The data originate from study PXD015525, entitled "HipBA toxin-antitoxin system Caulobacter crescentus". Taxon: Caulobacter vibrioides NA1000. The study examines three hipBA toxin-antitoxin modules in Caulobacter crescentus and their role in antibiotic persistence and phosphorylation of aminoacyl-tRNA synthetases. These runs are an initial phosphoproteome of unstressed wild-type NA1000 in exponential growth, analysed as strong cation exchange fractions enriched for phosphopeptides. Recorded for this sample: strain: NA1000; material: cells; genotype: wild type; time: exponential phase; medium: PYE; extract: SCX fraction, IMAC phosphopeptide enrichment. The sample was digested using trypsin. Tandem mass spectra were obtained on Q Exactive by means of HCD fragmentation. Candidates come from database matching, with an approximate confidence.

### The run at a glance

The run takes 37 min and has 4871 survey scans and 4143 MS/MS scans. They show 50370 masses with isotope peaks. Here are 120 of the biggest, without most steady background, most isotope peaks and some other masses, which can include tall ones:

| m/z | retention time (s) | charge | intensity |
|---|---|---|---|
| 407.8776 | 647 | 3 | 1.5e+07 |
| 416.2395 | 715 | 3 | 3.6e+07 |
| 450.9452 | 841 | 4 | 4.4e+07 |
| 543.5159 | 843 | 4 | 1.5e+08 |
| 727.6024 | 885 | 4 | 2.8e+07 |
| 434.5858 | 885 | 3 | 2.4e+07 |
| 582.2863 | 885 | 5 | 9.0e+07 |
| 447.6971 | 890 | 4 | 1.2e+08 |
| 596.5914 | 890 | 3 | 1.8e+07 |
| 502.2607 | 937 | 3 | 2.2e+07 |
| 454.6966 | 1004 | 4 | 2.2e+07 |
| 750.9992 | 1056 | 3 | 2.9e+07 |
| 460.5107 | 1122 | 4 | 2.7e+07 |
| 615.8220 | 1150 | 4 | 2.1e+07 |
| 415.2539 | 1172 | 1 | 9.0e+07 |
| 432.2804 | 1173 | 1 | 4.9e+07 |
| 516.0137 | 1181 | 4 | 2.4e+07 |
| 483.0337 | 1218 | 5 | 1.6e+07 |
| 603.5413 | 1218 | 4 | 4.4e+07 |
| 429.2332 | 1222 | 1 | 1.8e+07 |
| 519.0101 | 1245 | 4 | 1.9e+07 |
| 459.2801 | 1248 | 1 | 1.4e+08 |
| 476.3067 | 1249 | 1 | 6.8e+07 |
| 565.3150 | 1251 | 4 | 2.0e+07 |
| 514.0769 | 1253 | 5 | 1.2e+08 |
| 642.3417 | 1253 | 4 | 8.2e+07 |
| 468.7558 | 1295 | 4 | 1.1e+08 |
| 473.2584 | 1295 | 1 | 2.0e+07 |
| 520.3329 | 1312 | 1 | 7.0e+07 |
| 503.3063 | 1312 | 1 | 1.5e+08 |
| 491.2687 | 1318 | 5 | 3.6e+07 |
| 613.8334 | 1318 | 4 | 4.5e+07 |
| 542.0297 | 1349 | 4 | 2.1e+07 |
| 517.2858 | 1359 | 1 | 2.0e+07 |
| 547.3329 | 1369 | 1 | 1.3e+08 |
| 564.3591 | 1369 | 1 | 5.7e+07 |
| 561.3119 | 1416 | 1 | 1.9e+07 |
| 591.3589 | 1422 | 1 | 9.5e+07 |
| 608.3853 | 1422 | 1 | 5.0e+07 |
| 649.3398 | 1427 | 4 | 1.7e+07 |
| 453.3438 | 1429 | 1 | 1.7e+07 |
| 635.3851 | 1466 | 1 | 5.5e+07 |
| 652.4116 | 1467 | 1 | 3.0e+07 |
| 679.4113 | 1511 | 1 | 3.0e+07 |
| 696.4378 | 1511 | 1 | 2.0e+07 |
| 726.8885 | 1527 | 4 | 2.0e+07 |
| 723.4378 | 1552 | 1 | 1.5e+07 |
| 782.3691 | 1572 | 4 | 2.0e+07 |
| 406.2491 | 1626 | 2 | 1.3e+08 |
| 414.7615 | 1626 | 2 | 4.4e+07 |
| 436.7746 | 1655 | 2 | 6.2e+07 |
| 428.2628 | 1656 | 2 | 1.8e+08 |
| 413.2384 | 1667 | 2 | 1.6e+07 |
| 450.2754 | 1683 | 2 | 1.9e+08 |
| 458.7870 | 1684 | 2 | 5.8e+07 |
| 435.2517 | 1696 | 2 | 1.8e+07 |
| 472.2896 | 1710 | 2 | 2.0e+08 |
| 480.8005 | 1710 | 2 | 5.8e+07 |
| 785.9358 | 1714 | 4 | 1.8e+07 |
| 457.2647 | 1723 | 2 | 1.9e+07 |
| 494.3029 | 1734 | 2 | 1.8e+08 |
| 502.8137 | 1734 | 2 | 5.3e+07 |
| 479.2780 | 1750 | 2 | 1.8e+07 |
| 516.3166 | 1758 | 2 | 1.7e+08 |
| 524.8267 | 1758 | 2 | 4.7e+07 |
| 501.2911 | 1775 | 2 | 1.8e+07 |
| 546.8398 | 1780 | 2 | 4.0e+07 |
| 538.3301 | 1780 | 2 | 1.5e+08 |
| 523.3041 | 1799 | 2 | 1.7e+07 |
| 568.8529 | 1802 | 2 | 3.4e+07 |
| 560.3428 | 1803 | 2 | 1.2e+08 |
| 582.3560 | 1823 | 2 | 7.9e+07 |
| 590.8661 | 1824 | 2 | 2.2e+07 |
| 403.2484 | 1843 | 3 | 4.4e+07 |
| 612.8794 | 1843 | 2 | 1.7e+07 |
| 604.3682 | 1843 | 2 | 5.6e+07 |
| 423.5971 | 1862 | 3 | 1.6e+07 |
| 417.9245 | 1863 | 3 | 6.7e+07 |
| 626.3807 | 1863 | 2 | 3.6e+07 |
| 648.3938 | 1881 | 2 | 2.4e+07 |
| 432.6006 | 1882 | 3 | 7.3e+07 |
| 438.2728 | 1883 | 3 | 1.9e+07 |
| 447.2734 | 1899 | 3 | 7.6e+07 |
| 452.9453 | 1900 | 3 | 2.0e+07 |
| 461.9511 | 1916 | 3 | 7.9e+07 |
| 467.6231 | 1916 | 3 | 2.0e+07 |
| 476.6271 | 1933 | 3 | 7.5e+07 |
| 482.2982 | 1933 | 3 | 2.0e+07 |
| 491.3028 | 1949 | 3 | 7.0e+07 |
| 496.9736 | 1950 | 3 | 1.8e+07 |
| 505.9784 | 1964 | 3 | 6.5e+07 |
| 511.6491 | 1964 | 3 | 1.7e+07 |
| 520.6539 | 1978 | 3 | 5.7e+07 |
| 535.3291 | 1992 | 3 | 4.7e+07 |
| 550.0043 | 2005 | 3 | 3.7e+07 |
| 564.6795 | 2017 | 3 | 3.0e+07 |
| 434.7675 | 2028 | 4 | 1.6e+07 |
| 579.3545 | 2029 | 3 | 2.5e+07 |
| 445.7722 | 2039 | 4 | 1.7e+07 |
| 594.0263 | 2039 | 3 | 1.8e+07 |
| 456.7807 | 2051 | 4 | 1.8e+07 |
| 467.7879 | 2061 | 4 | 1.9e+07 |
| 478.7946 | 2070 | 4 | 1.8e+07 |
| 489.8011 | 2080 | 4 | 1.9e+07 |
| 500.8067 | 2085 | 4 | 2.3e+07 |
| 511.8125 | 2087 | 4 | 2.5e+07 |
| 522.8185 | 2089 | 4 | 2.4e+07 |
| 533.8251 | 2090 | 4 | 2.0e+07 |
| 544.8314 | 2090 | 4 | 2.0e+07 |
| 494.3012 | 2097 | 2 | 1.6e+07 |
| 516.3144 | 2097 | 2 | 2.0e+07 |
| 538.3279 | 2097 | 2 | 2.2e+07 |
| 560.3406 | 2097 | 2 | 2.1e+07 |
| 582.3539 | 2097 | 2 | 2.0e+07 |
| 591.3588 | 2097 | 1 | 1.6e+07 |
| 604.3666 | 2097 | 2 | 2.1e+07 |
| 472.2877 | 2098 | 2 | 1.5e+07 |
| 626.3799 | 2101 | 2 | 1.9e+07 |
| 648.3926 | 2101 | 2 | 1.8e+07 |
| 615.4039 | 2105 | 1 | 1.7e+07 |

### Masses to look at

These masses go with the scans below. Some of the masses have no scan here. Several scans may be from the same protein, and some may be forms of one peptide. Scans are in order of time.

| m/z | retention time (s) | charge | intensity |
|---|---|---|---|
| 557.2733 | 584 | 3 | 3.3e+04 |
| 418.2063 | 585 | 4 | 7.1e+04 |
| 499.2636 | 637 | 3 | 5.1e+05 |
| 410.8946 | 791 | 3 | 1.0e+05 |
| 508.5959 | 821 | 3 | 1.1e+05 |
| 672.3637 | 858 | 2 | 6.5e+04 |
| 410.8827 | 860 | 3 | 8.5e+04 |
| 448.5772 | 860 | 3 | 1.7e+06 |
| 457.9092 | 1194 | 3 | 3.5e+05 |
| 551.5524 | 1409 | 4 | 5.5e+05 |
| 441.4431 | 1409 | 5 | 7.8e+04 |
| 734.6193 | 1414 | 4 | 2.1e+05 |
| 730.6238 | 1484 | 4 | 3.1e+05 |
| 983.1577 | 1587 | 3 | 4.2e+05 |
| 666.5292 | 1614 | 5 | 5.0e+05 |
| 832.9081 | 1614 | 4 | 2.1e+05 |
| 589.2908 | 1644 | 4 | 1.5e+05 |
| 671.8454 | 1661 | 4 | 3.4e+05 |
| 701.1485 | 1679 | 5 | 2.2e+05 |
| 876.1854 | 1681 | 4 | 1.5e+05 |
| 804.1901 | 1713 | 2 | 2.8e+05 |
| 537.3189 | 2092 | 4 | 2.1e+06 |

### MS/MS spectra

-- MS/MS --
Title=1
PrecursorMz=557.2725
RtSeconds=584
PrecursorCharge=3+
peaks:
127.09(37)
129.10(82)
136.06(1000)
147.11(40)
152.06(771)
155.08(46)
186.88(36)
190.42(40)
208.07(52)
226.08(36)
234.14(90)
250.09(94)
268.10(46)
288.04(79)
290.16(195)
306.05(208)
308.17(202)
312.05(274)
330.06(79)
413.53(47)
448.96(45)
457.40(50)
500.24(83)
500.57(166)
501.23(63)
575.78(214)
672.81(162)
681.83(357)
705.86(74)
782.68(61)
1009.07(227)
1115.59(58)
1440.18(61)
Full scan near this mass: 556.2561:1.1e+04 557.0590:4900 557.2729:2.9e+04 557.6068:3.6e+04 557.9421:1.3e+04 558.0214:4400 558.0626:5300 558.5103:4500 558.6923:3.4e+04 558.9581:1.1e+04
Fragment assignments: {"y13(2+)": 681.83, "y11(2+)": 575.78, "b3": 308.17, "b3-18": 290.16, "y14(3+)": 500.57, "y13-18(2+)": 672.81, "y2": 234.14, "y4": 500.24, "y1-18": 129.10, "y1": 147.11}
Sequence: GLHPDGRPGAPDHESK, 0.90
Source protein: Uncharacterized protein (CCNA_02308, A0A0H3CAC7)

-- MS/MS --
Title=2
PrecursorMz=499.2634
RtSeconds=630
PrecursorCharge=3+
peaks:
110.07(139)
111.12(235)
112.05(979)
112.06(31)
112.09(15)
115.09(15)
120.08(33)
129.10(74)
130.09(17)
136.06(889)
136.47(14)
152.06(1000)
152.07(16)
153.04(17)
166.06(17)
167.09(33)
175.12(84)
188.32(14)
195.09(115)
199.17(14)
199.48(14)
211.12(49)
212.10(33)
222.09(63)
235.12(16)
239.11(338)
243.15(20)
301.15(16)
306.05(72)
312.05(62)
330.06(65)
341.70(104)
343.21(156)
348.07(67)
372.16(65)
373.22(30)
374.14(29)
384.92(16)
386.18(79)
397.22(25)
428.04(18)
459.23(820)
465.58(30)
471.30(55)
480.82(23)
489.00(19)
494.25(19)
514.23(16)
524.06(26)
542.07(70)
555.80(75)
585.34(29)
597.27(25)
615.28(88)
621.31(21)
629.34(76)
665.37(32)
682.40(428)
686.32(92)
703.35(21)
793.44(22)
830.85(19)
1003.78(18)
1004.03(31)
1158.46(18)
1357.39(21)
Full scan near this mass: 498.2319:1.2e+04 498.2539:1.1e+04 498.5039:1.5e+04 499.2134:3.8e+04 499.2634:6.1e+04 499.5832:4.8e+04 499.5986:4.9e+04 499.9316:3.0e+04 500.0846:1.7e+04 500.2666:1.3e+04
Fragment assignments: {"y6": 682.40, "b2": 239.11, "y3": 343.21, "immonium H": 110.07, "y6(2+)": 341.70, "b7": 686.32, "b6": 615.28, "y1": 175.12, "b3": 386.18, "y12(2+)": 629.34, "y11(2+)": 555.80, "y4": 471.30, "a2": 211.12, "immonium F": 120.08, "y6-17": 665.37, "y13(3+)": 465.58, "y5": 585.34, "y7-17(2+)": 397.22, "b6-18": 597.27, "y7-17": 793.44, "internal GTAA": 301.15, "immonium R-17": 112.09}
Sequence: THFGTAAQPNKPAR, 0.99
Source protein: Endoribonuclease L-PSP (CCNA_01143, A0A0H3C8R2)

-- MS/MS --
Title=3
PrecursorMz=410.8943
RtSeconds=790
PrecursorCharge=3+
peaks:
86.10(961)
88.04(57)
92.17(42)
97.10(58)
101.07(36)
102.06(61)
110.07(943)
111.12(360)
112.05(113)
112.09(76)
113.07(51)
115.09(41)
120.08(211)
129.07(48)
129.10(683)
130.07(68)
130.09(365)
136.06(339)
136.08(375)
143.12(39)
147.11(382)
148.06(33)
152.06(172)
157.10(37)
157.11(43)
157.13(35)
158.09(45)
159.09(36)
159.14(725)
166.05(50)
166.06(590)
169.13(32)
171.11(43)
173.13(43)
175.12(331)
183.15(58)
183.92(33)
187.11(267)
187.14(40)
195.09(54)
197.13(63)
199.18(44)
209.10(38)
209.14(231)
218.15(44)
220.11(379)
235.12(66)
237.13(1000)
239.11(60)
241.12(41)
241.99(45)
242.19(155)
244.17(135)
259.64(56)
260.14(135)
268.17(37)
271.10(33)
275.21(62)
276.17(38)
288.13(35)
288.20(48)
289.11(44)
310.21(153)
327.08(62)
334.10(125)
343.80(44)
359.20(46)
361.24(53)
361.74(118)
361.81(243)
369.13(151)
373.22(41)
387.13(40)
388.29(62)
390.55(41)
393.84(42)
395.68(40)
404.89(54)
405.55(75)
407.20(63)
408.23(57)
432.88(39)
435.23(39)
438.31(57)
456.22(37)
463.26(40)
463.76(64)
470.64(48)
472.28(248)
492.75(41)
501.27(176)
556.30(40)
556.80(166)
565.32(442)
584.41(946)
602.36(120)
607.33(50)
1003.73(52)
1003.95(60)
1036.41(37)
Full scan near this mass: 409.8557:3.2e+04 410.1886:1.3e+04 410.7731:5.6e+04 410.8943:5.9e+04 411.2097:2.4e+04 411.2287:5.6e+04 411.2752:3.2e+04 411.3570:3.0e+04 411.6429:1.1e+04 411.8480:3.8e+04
Fragment assignments: {"immonium L/I": 86.10, "y1-18": 129.10, "y9(2+)": 565.32, "y1": 147.11, "y1-17": 130.09, "y8(2+)": 472.28, "y9-17(2+)": 556.80, "y2-18": 242.19, "a2": 260.14, "y5": 602.36, "immonium R-17": 112.09, "y8-17(2+)": 463.76, "immonium D": 88.04, "p-18(3+)": 404.89, "y9-18(2+)": 556.30, "immonium W": 159.09, "immonium Q": 101.07, "b2": 288.13}
Sequence: TWRGQADRIK, 0.75
Source protein: alpha-L-rhamnosidase (CCNA_01029, A0A0H3C8G4), if the peptide is right

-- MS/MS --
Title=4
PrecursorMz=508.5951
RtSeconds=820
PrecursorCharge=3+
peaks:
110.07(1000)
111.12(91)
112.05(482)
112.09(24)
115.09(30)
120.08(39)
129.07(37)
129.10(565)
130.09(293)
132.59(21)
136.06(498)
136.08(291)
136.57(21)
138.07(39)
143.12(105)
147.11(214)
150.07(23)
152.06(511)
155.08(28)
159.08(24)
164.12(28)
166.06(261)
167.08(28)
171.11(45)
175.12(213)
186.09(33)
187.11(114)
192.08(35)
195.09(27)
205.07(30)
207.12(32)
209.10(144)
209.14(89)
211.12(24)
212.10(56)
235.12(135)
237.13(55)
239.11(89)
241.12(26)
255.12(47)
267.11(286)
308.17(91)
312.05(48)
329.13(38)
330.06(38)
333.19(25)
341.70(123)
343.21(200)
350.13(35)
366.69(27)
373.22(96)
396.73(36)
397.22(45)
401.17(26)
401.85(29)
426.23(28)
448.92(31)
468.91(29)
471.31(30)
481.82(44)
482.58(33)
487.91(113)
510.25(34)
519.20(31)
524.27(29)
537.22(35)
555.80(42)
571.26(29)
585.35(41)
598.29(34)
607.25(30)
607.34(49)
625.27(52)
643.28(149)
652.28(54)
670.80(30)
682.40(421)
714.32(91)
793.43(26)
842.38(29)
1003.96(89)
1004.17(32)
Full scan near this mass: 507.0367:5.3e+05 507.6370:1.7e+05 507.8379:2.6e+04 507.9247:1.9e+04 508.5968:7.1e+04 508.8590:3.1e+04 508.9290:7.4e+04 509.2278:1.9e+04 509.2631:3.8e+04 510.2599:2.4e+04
Against scan 2, the neutral mass is about 28.00 Da heavier. The peaks in common include that scan's y1, y3, y4, y5, y6, y6(2+) and y11(2+). Moved by the same mass: that scan's b2 to 267.11, b6 to 643.28, b7 to 714.32.
Fragment assignments: {"immonium H": 110.07, "y6": 682.40, "b2": 267.11, "y1": 175.12, "y3": 343.21, "b6": 643.28, "y6(2+)": 341.70, "b7": 714.32, "a2": 239.11, "b6-18": 625.27, "y7-17(2+)": 397.22, "y11(2+)": 555.80, "y5": 585.35, "immonium F": 120.08, "y4": 471.31, "b8": 842.38, "y7-17": 793.43, "y6-17(2+)": 333.19, "immonium R-17": 112.09}
Sequence: (+27.99)-THFGTAAQPNKPAR, 0.80
Source protein: Endoribonuclease L-PSP (CCNA_01143, A0A0H3C8R2), if the peptide is right

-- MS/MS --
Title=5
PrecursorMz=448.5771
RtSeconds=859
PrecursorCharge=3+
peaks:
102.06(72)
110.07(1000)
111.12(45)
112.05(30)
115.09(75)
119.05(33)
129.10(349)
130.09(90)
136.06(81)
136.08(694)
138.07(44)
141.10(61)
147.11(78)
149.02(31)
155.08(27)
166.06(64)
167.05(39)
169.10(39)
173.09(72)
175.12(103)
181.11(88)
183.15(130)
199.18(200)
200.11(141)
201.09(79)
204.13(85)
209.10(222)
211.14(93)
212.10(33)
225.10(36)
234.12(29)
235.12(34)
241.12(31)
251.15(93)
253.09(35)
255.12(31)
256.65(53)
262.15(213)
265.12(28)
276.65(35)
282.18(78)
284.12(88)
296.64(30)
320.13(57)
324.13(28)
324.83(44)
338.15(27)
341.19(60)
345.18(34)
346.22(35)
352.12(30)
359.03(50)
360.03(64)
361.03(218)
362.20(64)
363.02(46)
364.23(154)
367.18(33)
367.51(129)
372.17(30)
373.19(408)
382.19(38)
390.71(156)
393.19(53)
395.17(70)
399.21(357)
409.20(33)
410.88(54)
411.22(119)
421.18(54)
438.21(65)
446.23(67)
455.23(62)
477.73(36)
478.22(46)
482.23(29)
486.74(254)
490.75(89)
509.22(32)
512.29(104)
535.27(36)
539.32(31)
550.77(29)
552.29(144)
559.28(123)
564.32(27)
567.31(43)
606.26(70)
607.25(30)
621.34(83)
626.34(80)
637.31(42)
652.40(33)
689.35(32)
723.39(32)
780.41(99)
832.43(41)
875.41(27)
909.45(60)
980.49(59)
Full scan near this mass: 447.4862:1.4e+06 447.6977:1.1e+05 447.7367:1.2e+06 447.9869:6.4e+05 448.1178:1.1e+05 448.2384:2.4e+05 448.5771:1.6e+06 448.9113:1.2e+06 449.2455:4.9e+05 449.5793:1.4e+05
Fragment assignments: {"immonium H": 110.07, "y10(3+)": 373.19, "y3": 399.21, "y2": 262.15, "a2": 199.18, "y7(2+)": 390.71, "b3": 364.23, "y3(2+)": 200.11, "y10(2+)": 559.28, "y4": 512.29, "y1": 175.12, "y7": 780.41, "y9(2+)": 490.75, "internal EGP": 284.12, "b6": 621.34, "y5": 626.34, "immonium E": 102.06, "internal HAEG": 395.17, "y8-18(2+)": 446.23, "y6(2+)": 362.20, "y8(2+)": 455.23, "y8": 909.45, "y9": 980.49, "internal HAE-18": 320.13, "y11(3+)": 410.88, "y4(2+)": 256.65, "b8": 832.43, "y7-17(2+)": 382.19, "b3-18": 346.22, "y6": 723.39, "y9-17(2+)": 482.23, "y10-17(2+)": 550.77, "b5": 564.32, "internal HAE": 338.15}
Sequence: LLHAEGPNLHSR, 0.99
Source protein: AMP nucleosidase (amn, A0A0H3C461)

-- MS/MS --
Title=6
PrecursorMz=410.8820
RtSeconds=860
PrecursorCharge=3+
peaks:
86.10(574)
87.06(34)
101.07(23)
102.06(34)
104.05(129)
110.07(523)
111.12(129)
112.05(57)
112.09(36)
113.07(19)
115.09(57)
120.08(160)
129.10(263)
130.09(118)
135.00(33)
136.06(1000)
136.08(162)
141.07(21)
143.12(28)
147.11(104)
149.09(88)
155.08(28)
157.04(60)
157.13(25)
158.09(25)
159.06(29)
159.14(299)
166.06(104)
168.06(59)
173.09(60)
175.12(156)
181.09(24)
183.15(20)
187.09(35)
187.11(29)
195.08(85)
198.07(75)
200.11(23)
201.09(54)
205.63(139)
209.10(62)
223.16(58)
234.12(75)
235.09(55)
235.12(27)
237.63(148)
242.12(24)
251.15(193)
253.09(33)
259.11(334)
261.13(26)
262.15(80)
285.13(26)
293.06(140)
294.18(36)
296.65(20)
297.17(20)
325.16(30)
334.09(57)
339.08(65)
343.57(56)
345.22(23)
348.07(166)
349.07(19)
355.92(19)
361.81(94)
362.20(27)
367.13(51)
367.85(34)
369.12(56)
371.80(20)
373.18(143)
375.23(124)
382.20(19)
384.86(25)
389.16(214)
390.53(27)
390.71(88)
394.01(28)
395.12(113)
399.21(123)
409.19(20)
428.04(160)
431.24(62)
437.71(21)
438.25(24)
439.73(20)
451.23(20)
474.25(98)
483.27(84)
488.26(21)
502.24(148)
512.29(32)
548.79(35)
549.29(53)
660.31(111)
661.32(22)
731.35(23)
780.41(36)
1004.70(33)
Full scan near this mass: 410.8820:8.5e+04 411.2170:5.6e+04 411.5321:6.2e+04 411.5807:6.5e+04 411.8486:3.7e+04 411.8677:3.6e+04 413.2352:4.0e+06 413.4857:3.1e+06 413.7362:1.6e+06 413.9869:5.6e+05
Compared with scan 5, the neutral mass is about 113.09 Da lighter. The two peak together, so the shorter may have broken off the longer in the ion source. The peaks in common include scan 5's y1, y2, y3, y3(2+), y4, y6(2+), y7 and y7(2+). Shifted by that mass: scan 5's b3 to 251.15 (b2 here), b5 to 451.23 (b4 here).
Fragment assignments: {"immonium L/I": 86.10, "immonium H": 110.07, "b2": 251.15, "y1": 175.12, "y3": 399.21, "y7(2+)": 390.71, "y2": 262.15, "a2": 223.16, "immonium R-17": 112.09, "y7": 780.41, "immonium E": 102.06, "immonium N": 87.06, "y4": 512.29, "y6(2+)": 362.20, "y1-17": 158.09, "y3(2+)": 200.11, "b4": 451.23, "y7-17(2+)": 382.20}
Sequence: LHAEGPNLHSR, 0.80
Source protein: AMP nucleosidase (amn, A0A0H3C461), if the peptide is right

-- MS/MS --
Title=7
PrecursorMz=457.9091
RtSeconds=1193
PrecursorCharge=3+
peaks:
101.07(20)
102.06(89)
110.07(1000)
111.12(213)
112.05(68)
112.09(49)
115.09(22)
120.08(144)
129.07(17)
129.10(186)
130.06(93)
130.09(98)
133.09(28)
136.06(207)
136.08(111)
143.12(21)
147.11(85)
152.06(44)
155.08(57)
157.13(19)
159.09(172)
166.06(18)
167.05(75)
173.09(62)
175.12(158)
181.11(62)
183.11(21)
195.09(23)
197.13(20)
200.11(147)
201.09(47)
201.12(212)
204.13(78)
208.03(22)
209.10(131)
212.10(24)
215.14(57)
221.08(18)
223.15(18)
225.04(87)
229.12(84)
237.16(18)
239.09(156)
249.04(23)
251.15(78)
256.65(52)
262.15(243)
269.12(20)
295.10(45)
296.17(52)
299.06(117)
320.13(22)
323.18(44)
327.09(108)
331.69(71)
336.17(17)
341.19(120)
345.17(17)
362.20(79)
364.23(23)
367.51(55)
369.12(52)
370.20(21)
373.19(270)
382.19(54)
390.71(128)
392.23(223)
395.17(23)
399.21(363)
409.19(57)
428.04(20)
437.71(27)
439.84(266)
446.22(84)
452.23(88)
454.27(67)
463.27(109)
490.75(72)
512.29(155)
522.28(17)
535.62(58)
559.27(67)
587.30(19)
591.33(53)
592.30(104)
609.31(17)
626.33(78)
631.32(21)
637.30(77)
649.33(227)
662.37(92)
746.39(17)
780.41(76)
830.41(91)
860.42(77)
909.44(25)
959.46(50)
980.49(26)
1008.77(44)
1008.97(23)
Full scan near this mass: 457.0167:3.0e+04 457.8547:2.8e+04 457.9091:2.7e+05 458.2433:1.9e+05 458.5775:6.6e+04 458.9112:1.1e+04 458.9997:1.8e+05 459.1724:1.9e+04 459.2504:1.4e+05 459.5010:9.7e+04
Compared with scan 5, the neutral mass is about 28.00 Da heavier. Recurring here: that scan's y6(2+), y7, y7(2+), y8, y9, y9(2+), y10(2+) and y10(3+). Shifted by that mass: scan 5's b3 to 392.23, b5 to 592.30, b6 to 649.33, b8 to 860.42.
Fragment assignments: {"immonium H": 110.07, "y3": 399.21, "y10(3+)": 373.19, "y2": 262.15, "b6": 649.33, "b3": 392.23, "y1": 175.12, "y4": 512.29, "y3(2+)": 200.11, "internal HA": 209.10, "y7(2+)": 390.71, "b4": 463.27, "b5": 592.30, "immonium E": 102.06, "p-17(3+)": 452.23, "y8-18(2+)": 446.22, "y6(2+)": 362.20, "y5": 626.33, "internal LH": 251.15, "b8": 860.42, "y7": 780.41, "y9(2+)": 490.75, "y10(2+)": 559.27, "internal HA-28": 181.11, "internal AE-28": 173.09, "internal GP": 155.08, "y7-17(2+)": 382.19, "y4(2+)": 256.65, "immonium R-17": 112.09, "internal AE": 201.09, "y9": 980.49, "y8": 909.44, "internal PN": 212.10, "a3": 364.23, "internal HAEG": 395.17, "b6-18": 631.32, "internal GPN": 269.12, "b2-18": 237.16, "internal LH-28": 223.15, "b7": 746.39, "y5-17": 609.31}
Sequence: (+27.99)-LLHAEGPNLHSR, 0.85
Source protein: AMP nucleosidase (amn, A0A0H3C461)

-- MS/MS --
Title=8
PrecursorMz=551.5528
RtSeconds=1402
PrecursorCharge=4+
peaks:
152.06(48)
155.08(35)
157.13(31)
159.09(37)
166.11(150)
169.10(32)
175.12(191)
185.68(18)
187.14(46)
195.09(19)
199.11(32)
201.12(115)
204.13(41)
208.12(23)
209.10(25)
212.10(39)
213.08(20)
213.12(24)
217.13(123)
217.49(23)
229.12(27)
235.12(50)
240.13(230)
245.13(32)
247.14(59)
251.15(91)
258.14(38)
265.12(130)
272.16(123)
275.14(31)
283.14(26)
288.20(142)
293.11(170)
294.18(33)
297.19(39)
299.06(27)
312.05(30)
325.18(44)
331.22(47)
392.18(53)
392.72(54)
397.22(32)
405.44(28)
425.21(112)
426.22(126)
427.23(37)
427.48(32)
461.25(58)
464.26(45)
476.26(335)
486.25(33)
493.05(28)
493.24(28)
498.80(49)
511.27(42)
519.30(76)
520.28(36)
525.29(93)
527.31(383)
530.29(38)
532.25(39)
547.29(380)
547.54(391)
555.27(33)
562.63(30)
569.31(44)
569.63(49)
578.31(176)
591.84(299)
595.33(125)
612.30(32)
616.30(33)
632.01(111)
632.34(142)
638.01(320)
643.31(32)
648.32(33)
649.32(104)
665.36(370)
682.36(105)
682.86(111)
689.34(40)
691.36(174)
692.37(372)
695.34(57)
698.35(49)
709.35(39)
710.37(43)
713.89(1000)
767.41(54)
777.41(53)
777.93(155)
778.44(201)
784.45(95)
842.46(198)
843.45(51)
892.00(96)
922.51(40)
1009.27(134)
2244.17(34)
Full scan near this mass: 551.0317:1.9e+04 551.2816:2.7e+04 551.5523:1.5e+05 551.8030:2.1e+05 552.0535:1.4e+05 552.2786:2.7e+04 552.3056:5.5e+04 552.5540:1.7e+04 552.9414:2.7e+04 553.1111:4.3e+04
Fragment assignments: {"y12(2+)": 713.89, "p-17(4+) iso1": 547.54, "y9(2+)": 527.31, "p-17(4+)": 547.29, "y17(3+)": 692.37, "y11(2+)": 665.36, "y12(3+)": 476.26, "y16(3+)": 638.01, "y10(2+)": 591.84, "internal EK-18": 240.13, "y13(2+) iso1": 778.44, "y14(2+)": 842.46, "y1": 175.12, "internal YE": 293.11, "y13(2+)": 777.93, "y2(2+)": 166.11, "internal YE-28": 265.12, "internal PF-28": 217.13, "internal EV-28": 201.12, "b5": 649.32, "y15(2+)": 892.00, "y6": 784.45, "y6(2+)": 392.72, "y6-17": 767.41, "internal YEV": 392.18, "b6": 777.41, "y8(2+)": 498.80, "y2": 331.22, "internal LPN": 325.18, "b12(2+)": 710.37, "b8(2+)": 511.27, "internal PN": 212.10, "internal EK": 258.14, "b4": 520.28, "internal EVEK": 486.25, "internal PF": 245.13, "b2-17": 275.14, "internal EV": 229.12}
Sequence: KYEVEKPFEGVLPNLERR, 0.99
Source protein: UvrABC system protein A (uvrA, A0A0H3CB72)

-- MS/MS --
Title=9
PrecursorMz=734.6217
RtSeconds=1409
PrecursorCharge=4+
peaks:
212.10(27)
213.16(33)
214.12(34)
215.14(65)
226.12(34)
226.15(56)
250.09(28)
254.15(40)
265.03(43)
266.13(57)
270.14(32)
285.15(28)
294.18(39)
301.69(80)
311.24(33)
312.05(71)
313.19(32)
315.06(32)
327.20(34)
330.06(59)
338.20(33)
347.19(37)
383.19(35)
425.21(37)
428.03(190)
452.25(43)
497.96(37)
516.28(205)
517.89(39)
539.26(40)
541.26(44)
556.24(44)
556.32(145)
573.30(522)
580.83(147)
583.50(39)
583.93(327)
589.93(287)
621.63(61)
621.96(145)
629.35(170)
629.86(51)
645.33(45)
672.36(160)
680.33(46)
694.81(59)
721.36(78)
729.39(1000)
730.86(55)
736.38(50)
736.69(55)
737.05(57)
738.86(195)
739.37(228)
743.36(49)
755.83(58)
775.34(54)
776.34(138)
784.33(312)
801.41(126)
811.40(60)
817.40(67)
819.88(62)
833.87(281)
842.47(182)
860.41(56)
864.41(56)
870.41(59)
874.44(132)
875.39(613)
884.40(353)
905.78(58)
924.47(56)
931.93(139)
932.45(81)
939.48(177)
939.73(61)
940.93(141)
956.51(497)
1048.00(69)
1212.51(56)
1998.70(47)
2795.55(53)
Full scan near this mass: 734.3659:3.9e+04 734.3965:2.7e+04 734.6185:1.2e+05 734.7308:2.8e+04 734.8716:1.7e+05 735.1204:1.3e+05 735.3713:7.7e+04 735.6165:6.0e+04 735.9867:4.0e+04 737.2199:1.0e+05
Fragment assignments: {"y8": 729.39, "b17-18(2+)": 875.39, "y6": 573.30, "y10": 956.51, "b17(2+)": 884.40, "b15(2+)": 784.33, "b17(3+)": 589.93, "b16(2+)": 833.87, "y5": 516.28, "y9": 842.47, "y10-17": 939.48, "y7": 672.36, "b18(2+)": 940.93, "b18-18(2+)": 931.93, "internal TL": 215.14, "b14(2+)": 755.83, "b2": 266.13, "b10": 1212.51, "b15-18(2+)": 775.34, "internal VGP": 254.15, "internal APG": 226.12, "internal LVN": 327.20, "internal VN": 214.12, "internal LV": 213.16, "internal NIG": 285.15, "internal PGG": 212.10}
Sequence: HQM(+15.99)PAYHLM(+15.99)APGGSGVTLVNIGVGPSNAK, 0.90
Source protein: AMP nucleosidase (amn, A0A0H3C461)

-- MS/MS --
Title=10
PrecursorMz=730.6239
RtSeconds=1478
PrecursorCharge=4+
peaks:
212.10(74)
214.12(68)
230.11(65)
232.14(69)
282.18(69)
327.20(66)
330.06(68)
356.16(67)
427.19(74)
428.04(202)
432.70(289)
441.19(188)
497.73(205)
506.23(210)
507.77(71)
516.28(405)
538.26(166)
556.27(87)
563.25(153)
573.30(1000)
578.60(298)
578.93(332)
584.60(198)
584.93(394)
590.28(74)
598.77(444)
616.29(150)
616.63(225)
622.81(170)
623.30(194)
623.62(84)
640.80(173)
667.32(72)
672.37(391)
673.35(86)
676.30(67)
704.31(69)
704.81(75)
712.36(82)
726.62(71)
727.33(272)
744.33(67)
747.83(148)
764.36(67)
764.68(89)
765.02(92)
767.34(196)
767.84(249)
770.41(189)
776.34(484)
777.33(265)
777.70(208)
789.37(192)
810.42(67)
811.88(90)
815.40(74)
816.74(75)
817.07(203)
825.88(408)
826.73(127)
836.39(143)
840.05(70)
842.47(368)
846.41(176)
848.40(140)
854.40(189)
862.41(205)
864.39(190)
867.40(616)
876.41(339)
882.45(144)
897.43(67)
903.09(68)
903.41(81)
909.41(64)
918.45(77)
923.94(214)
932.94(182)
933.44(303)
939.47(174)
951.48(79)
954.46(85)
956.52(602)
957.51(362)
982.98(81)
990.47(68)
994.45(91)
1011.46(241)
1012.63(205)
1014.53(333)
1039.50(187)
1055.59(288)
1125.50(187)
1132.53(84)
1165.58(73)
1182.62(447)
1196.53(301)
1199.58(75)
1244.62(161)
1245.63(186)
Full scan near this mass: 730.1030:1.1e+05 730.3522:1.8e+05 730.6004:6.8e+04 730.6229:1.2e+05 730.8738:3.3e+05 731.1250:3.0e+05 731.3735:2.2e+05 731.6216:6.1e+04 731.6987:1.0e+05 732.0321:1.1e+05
Relative to scan 9, this peptide measures about 15.99 Da lighter. Recurring here: that scan's y5, y6, y7, y9 and y10. Shifted by that mass, divided by the ion's charge: that scan's b10 to 1196.53, b14(2+) to 747.83, b15(2+) to 776.34, b16(2+) to 825.88, b17(2+) to 876.41.
Fragment assignments: {"y6": 573.30, "b17-18(2+)": 867.40, "y10": 956.52, "b15(2+)": 776.34, "b10(2+)": 598.77, "b16(2+)": 825.88, "y5": 516.28, "b17(3+) iso1": 584.93, "y7": 672.37, "y9": 842.47, "b17(2+)": 876.41, "b18(2+) iso1": 933.44, "b10": 1196.53, "y11": 1055.59, "b15-17(2+)": 767.84, "b18-18(2+)": 923.94, "b8(2+)": 497.73, "b17(3+)": 584.60, "b15-18(2+)": 767.34, "b7(2+)": 441.19, "b20(2+)": 1039.50, "b9": 1125.50, "y26-17(2+)": 1245.63, "b18(2+)": 932.94, "b9(2+)": 563.25, "b14(2+)": 747.83, "b8": 994.45, "y6-17": 556.27, "b10-64": 1132.53, "y8-17": 712.36, "b13(2+) iso1": 704.81, "internal PGG": 212.10, "b23-17(2+)": 1165.58, "b13(2+)": 704.31, "internal VN": 214.12, "internal GPSN": 356.16, "internal LVN": 327.20}
Sequence: HQM(+15.99)PAYHLMAPGGSGVTLVNIGVGPSNAK, 0.98
Source protein: AMP nucleosidase (amn, A0A0H3C461)

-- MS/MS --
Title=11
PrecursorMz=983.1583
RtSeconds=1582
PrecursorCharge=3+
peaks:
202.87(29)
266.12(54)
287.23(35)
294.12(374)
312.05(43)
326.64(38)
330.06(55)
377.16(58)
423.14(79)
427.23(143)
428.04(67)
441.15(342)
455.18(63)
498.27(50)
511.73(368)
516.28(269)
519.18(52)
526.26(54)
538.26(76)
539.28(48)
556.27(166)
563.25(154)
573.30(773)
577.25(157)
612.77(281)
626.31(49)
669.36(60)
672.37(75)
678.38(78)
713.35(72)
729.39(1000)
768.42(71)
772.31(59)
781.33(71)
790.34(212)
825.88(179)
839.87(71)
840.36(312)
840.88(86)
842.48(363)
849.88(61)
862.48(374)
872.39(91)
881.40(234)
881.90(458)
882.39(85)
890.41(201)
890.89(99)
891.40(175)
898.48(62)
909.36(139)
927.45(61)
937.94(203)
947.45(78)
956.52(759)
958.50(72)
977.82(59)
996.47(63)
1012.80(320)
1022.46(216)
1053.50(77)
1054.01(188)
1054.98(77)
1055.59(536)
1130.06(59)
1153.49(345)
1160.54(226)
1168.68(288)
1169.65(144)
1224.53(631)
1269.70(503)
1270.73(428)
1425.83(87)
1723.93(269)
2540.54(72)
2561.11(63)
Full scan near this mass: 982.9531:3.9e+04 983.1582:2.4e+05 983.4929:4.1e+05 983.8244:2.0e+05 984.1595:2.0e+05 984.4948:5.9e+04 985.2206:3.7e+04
Fragment assignments: none made
Sequence: no reliable match

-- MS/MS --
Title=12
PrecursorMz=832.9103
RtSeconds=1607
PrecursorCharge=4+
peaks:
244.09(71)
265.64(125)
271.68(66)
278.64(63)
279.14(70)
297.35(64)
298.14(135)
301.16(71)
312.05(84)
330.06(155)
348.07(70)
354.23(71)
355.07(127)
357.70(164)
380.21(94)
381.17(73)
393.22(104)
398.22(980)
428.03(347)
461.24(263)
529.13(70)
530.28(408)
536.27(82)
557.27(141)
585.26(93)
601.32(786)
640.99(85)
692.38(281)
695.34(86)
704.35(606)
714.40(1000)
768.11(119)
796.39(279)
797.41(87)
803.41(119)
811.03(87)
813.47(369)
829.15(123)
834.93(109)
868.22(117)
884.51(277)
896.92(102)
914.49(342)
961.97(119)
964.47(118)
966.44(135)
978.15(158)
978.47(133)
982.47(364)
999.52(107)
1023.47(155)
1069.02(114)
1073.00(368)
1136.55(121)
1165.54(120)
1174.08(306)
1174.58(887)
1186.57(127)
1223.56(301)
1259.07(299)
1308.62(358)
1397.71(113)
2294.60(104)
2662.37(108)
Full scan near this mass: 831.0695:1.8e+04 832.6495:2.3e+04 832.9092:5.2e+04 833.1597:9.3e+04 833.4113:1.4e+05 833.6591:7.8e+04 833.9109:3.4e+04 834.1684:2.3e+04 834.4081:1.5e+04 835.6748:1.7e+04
Fragment assignments: {"y6": 714.40, "b3": 398.22, "y5": 601.32, "y4": 530.28, "y7": 813.47, "b19(2+)": 1073.00, "b8": 982.47, "y24-18(2+)": 1308.62, "y22(2+)": 1174.08, "b7": 796.39, "y8": 884.51, "y6(2+)": 357.70, "b18(2+)": 1023.47, "internal PEA": 298.14, "b17(2+)": 966.44, "y4(2+)": 265.64, "b21(2+)": 1165.54, "y15(2+)": 803.41, "b8-18": 964.47, "y13": 1397.71, "y9": 999.52, "y3": 393.22, "b3-18": 380.21, "internal PEATW": 585.26, "y18(3+)": 640.99, "y5(2+)": 301.16, "internal QD": 244.09}
Sequence: FIHPEATWPDTLEADHANVGQDAVIAHFAR, 0.99
Source protein: NTF2 superfamily protein (CCNA_01266, A0A0H3C6X8)

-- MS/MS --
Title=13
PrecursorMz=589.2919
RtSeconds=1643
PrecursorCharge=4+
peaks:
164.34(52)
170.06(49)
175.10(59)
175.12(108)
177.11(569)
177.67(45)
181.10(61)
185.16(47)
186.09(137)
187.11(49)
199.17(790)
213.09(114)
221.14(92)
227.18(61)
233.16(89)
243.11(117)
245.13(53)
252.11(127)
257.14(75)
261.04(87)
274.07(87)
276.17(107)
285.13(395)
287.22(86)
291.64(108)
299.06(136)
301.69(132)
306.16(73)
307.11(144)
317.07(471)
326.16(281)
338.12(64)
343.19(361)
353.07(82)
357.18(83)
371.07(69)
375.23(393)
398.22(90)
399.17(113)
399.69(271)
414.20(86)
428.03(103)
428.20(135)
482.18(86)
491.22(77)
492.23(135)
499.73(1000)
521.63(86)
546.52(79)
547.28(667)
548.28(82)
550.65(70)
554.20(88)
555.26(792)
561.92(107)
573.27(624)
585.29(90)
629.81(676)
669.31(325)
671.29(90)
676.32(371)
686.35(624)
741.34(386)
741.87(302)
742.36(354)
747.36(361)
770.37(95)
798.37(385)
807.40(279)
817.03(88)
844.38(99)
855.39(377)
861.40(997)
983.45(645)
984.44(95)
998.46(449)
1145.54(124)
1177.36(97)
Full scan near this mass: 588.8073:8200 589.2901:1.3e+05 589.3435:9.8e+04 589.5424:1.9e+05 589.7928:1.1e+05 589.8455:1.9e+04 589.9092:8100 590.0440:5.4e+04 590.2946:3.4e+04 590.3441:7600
Fragment assignments: {"y9(2+)": 499.73, "y8": 861.40, "b4": 555.26, "y11(2+)": 629.81, "y5": 547.28, "b8": 983.45, "y10(2+)": 573.27, "y12(2+)": 686.35, "y9": 998.46, "internal FH": 285.13, "y3": 375.23, "b5": 741.34, "b6": 798.37, "b7": 855.39, "y6": 676.32, "y7": 747.36, "b2": 343.19, "y13-17(2+)": 741.87, "b2-17": 326.16, "y15(2+)": 807.40, "b6(2+)": 399.69, "internal GQ": 186.09, "b8(2+)": 492.23, "b7(2+)": 428.20, "internal HN": 252.11, "y10": 1145.54, "internal PD": 213.09, "y1": 175.12, "y2": 276.17, "y8-17": 844.38, "y14-17(2+)": 770.37, "internal LFH": 398.22, "y9-17(2+)": 491.22, "internal FH-28": 257.14, "internal LL": 227.18}
Sequence: WRPDWGGQLLFHNAEGDVTR, 0.99
Source protein: Prolyl 4-hydroxylase, alpha subunit (CCNA_02912, A0A0H3CBT9)

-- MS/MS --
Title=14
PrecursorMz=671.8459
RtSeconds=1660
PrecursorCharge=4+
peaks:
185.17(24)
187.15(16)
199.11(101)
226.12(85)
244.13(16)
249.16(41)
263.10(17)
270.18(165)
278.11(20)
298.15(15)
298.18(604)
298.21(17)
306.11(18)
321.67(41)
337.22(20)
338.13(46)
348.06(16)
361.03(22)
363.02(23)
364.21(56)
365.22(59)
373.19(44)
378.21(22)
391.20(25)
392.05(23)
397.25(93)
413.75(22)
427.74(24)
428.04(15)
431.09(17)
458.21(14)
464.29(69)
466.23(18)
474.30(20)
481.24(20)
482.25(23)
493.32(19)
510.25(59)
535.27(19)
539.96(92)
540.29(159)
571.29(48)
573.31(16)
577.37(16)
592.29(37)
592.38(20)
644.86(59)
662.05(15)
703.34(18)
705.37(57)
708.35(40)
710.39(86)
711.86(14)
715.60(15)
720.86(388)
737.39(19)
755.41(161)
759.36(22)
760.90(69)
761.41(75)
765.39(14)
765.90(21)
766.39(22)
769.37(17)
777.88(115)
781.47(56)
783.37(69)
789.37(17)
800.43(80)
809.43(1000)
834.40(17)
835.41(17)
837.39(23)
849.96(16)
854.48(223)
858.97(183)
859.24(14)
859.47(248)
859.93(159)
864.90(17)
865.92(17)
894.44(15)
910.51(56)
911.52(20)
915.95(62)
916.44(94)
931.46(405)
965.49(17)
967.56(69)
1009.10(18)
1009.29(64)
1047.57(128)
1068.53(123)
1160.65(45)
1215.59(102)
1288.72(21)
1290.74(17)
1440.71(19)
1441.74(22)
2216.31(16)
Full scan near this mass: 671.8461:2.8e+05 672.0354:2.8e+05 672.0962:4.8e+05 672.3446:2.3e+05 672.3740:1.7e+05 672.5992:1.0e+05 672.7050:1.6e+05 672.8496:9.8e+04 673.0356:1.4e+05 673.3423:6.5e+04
Fragment assignments: {"y8": 931.46, "y12(2+)": 720.86, "b8": 854.48, "b7": 755.41, "y9": 1068.53, "y13(2+)": 777.88, "y10": 1215.59, "internal PGPIV": 464.29, "b9": 967.56, "y15(2+)": 915.95, "internal PQFH": 510.25, "internal PGPI": 365.22, "y6": 705.37, "b3-18": 373.19, "b6(2+)": 321.67, "y5": 592.29, "b3": 391.20, "b8(2+)": 427.74, "b7(2+)": 378.21, "y12": 1440.71, "y4": 535.27, "b7-18": 737.39, "y8(2+)": 466.23, "y16(2+)": 965.49, "y7": 834.40, "b2": 263.10, "y13-17(2+)": 769.37, "internal PGPIVL": 577.37, "y20(3+)": 765.39}
Sequence: FDKPGPIVLYNPQFHPELGSWSR, 0.99
Source protein: Glycerophosphotransferase-related protein (CCNA_01225, A0A0H3C7F6)

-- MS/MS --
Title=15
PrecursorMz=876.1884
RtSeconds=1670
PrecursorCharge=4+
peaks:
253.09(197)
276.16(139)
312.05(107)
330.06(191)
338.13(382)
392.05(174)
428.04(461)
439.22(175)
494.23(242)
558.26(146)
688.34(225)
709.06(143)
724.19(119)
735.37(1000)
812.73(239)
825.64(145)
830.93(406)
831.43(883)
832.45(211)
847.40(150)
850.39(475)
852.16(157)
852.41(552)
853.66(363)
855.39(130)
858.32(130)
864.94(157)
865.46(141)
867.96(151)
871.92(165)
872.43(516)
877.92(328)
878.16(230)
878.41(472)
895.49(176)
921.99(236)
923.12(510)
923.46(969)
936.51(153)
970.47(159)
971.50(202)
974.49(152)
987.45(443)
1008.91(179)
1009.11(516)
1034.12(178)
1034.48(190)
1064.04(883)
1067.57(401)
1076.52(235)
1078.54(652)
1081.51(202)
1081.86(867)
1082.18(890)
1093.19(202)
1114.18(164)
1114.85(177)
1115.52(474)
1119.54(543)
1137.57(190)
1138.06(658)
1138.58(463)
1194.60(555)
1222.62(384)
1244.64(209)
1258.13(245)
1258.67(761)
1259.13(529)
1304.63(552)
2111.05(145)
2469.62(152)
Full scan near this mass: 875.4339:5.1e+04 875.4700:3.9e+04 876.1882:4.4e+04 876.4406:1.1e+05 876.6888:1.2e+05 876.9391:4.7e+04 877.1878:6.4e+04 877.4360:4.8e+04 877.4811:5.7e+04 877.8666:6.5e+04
Fragment assignments: {"y6": 735.37, "b26(3+) iso1": 923.46, "b20(2+)": 1064.04, "b26(3+)": 923.12, "y7": 850.39, "y10": 1115.52, "y16-18(2+)": 878.41, "y8": 987.45, "b11": 1067.57, "b23(2+)": 1222.62, "b24(2+)": 1258.13, "y8(2+)": 494.23, "y12(2+)": 688.34, "b21(2+)": 1137.57, "y3": 439.22, "p-17(4+)": 871.92, "y10(2+)": 558.26, "y2": 276.16}
Sequence: ILAAIREGGADAWFTRPDADFLGAHDPAQYEK, 0.90
Source protein: Isoleucine--tRNA ligase (ileS, Q9AAA5)

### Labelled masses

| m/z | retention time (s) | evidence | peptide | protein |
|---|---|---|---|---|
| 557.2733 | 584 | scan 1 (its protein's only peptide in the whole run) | GLHPDGRPGAPDHESK | Uncharacterized protein (A0A0H3CAC7) (rests on one peptide) |
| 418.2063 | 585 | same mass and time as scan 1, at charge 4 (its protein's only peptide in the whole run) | GLHPDGRPGAPDHESK | Uncharacterized protein (A0A0H3CAC7) (rests on one peptide) |
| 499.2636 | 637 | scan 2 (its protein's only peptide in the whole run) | THFGTAAQPNKPAR | Endoribonuclease L-PSP (A0A0H3C8R2) (rests on one peptide) |
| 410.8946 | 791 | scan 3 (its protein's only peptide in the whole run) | TWRGQADRIK (uncertain) | alpha-L-rhamnosidase (A0A0H3C8G4), if the peptide is right (rests on one peptide) |
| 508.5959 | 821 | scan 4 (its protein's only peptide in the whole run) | (+27.99)-THFGTAAQPNKPAR (uncertain) | Endoribonuclease L-PSP (A0A0H3C8R2), if the peptide is right (rests on one peptide) |
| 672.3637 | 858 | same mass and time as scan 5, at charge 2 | LLHAEGPNLHSR | amn |
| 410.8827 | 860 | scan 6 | LHAEGPNLHSR (uncertain) | amn, if the peptide is right |
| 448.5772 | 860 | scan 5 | LLHAEGPNLHSR | amn |
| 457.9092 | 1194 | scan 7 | (+27.99)-LLHAEGPNLHSR | amn |
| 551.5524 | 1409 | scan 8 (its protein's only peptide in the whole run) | KYEVEKPFEGVLPNLERR | uvrA (rests on one peptide) |
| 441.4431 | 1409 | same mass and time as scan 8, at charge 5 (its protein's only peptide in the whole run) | KYEVEKPFEGVLPNLERR | uvrA (rests on one peptide) |
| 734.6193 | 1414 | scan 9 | HQM(+15.99)PAYHLM(+15.99)APGGSGVTLVNIGVGPSNAK | amn |
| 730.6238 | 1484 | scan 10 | HQM(+15.99)PAYHLMAPGGSGVTLVNIGVGPSNAK | amn |
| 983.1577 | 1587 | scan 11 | not assigned | - |
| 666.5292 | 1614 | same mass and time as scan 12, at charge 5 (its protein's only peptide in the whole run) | FIHPEATWPDTLEADHANVGQDAVIAHFAR | NTF2 superfamily protein (A0A0H3C6X8) (rests on one peptide) |
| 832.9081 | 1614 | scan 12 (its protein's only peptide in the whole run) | FIHPEATWPDTLEADHANVGQDAVIAHFAR | NTF2 superfamily protein (A0A0H3C6X8) (rests on one peptide) |
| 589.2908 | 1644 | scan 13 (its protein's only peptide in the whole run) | WRPDWGGQLLFHNAEGDVTR | Prolyl 4-hydroxylase, alpha subunit (A0A0H3CBT9) (rests on one peptide) |
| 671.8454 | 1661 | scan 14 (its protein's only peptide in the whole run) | FDKPGPIVLYNPQFHPELGSWSR | Glycerophosphotransferase-related protein (A0A0H3C7F6) (rests on one peptide) |
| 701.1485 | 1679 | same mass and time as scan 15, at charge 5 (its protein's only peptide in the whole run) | ILAAIREGGADAWFTRPDADFLGAHDPAQYEK | ileS (rests on one peptide) |
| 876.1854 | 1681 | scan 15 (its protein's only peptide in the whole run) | ILAAIREGGADAWFTRPDADFLGAHDPAQYEK | ileS (rests on one peptide) |
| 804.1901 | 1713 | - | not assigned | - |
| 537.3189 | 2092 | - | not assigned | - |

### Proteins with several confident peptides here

- Scans 5, 7, 9 and 10: 2 peptides of AMP nucleosidase (amn, A0A0H3C461). These scans cover residues 258-286 and 462-473 of its 484 residues. Scan 6 may belong here too.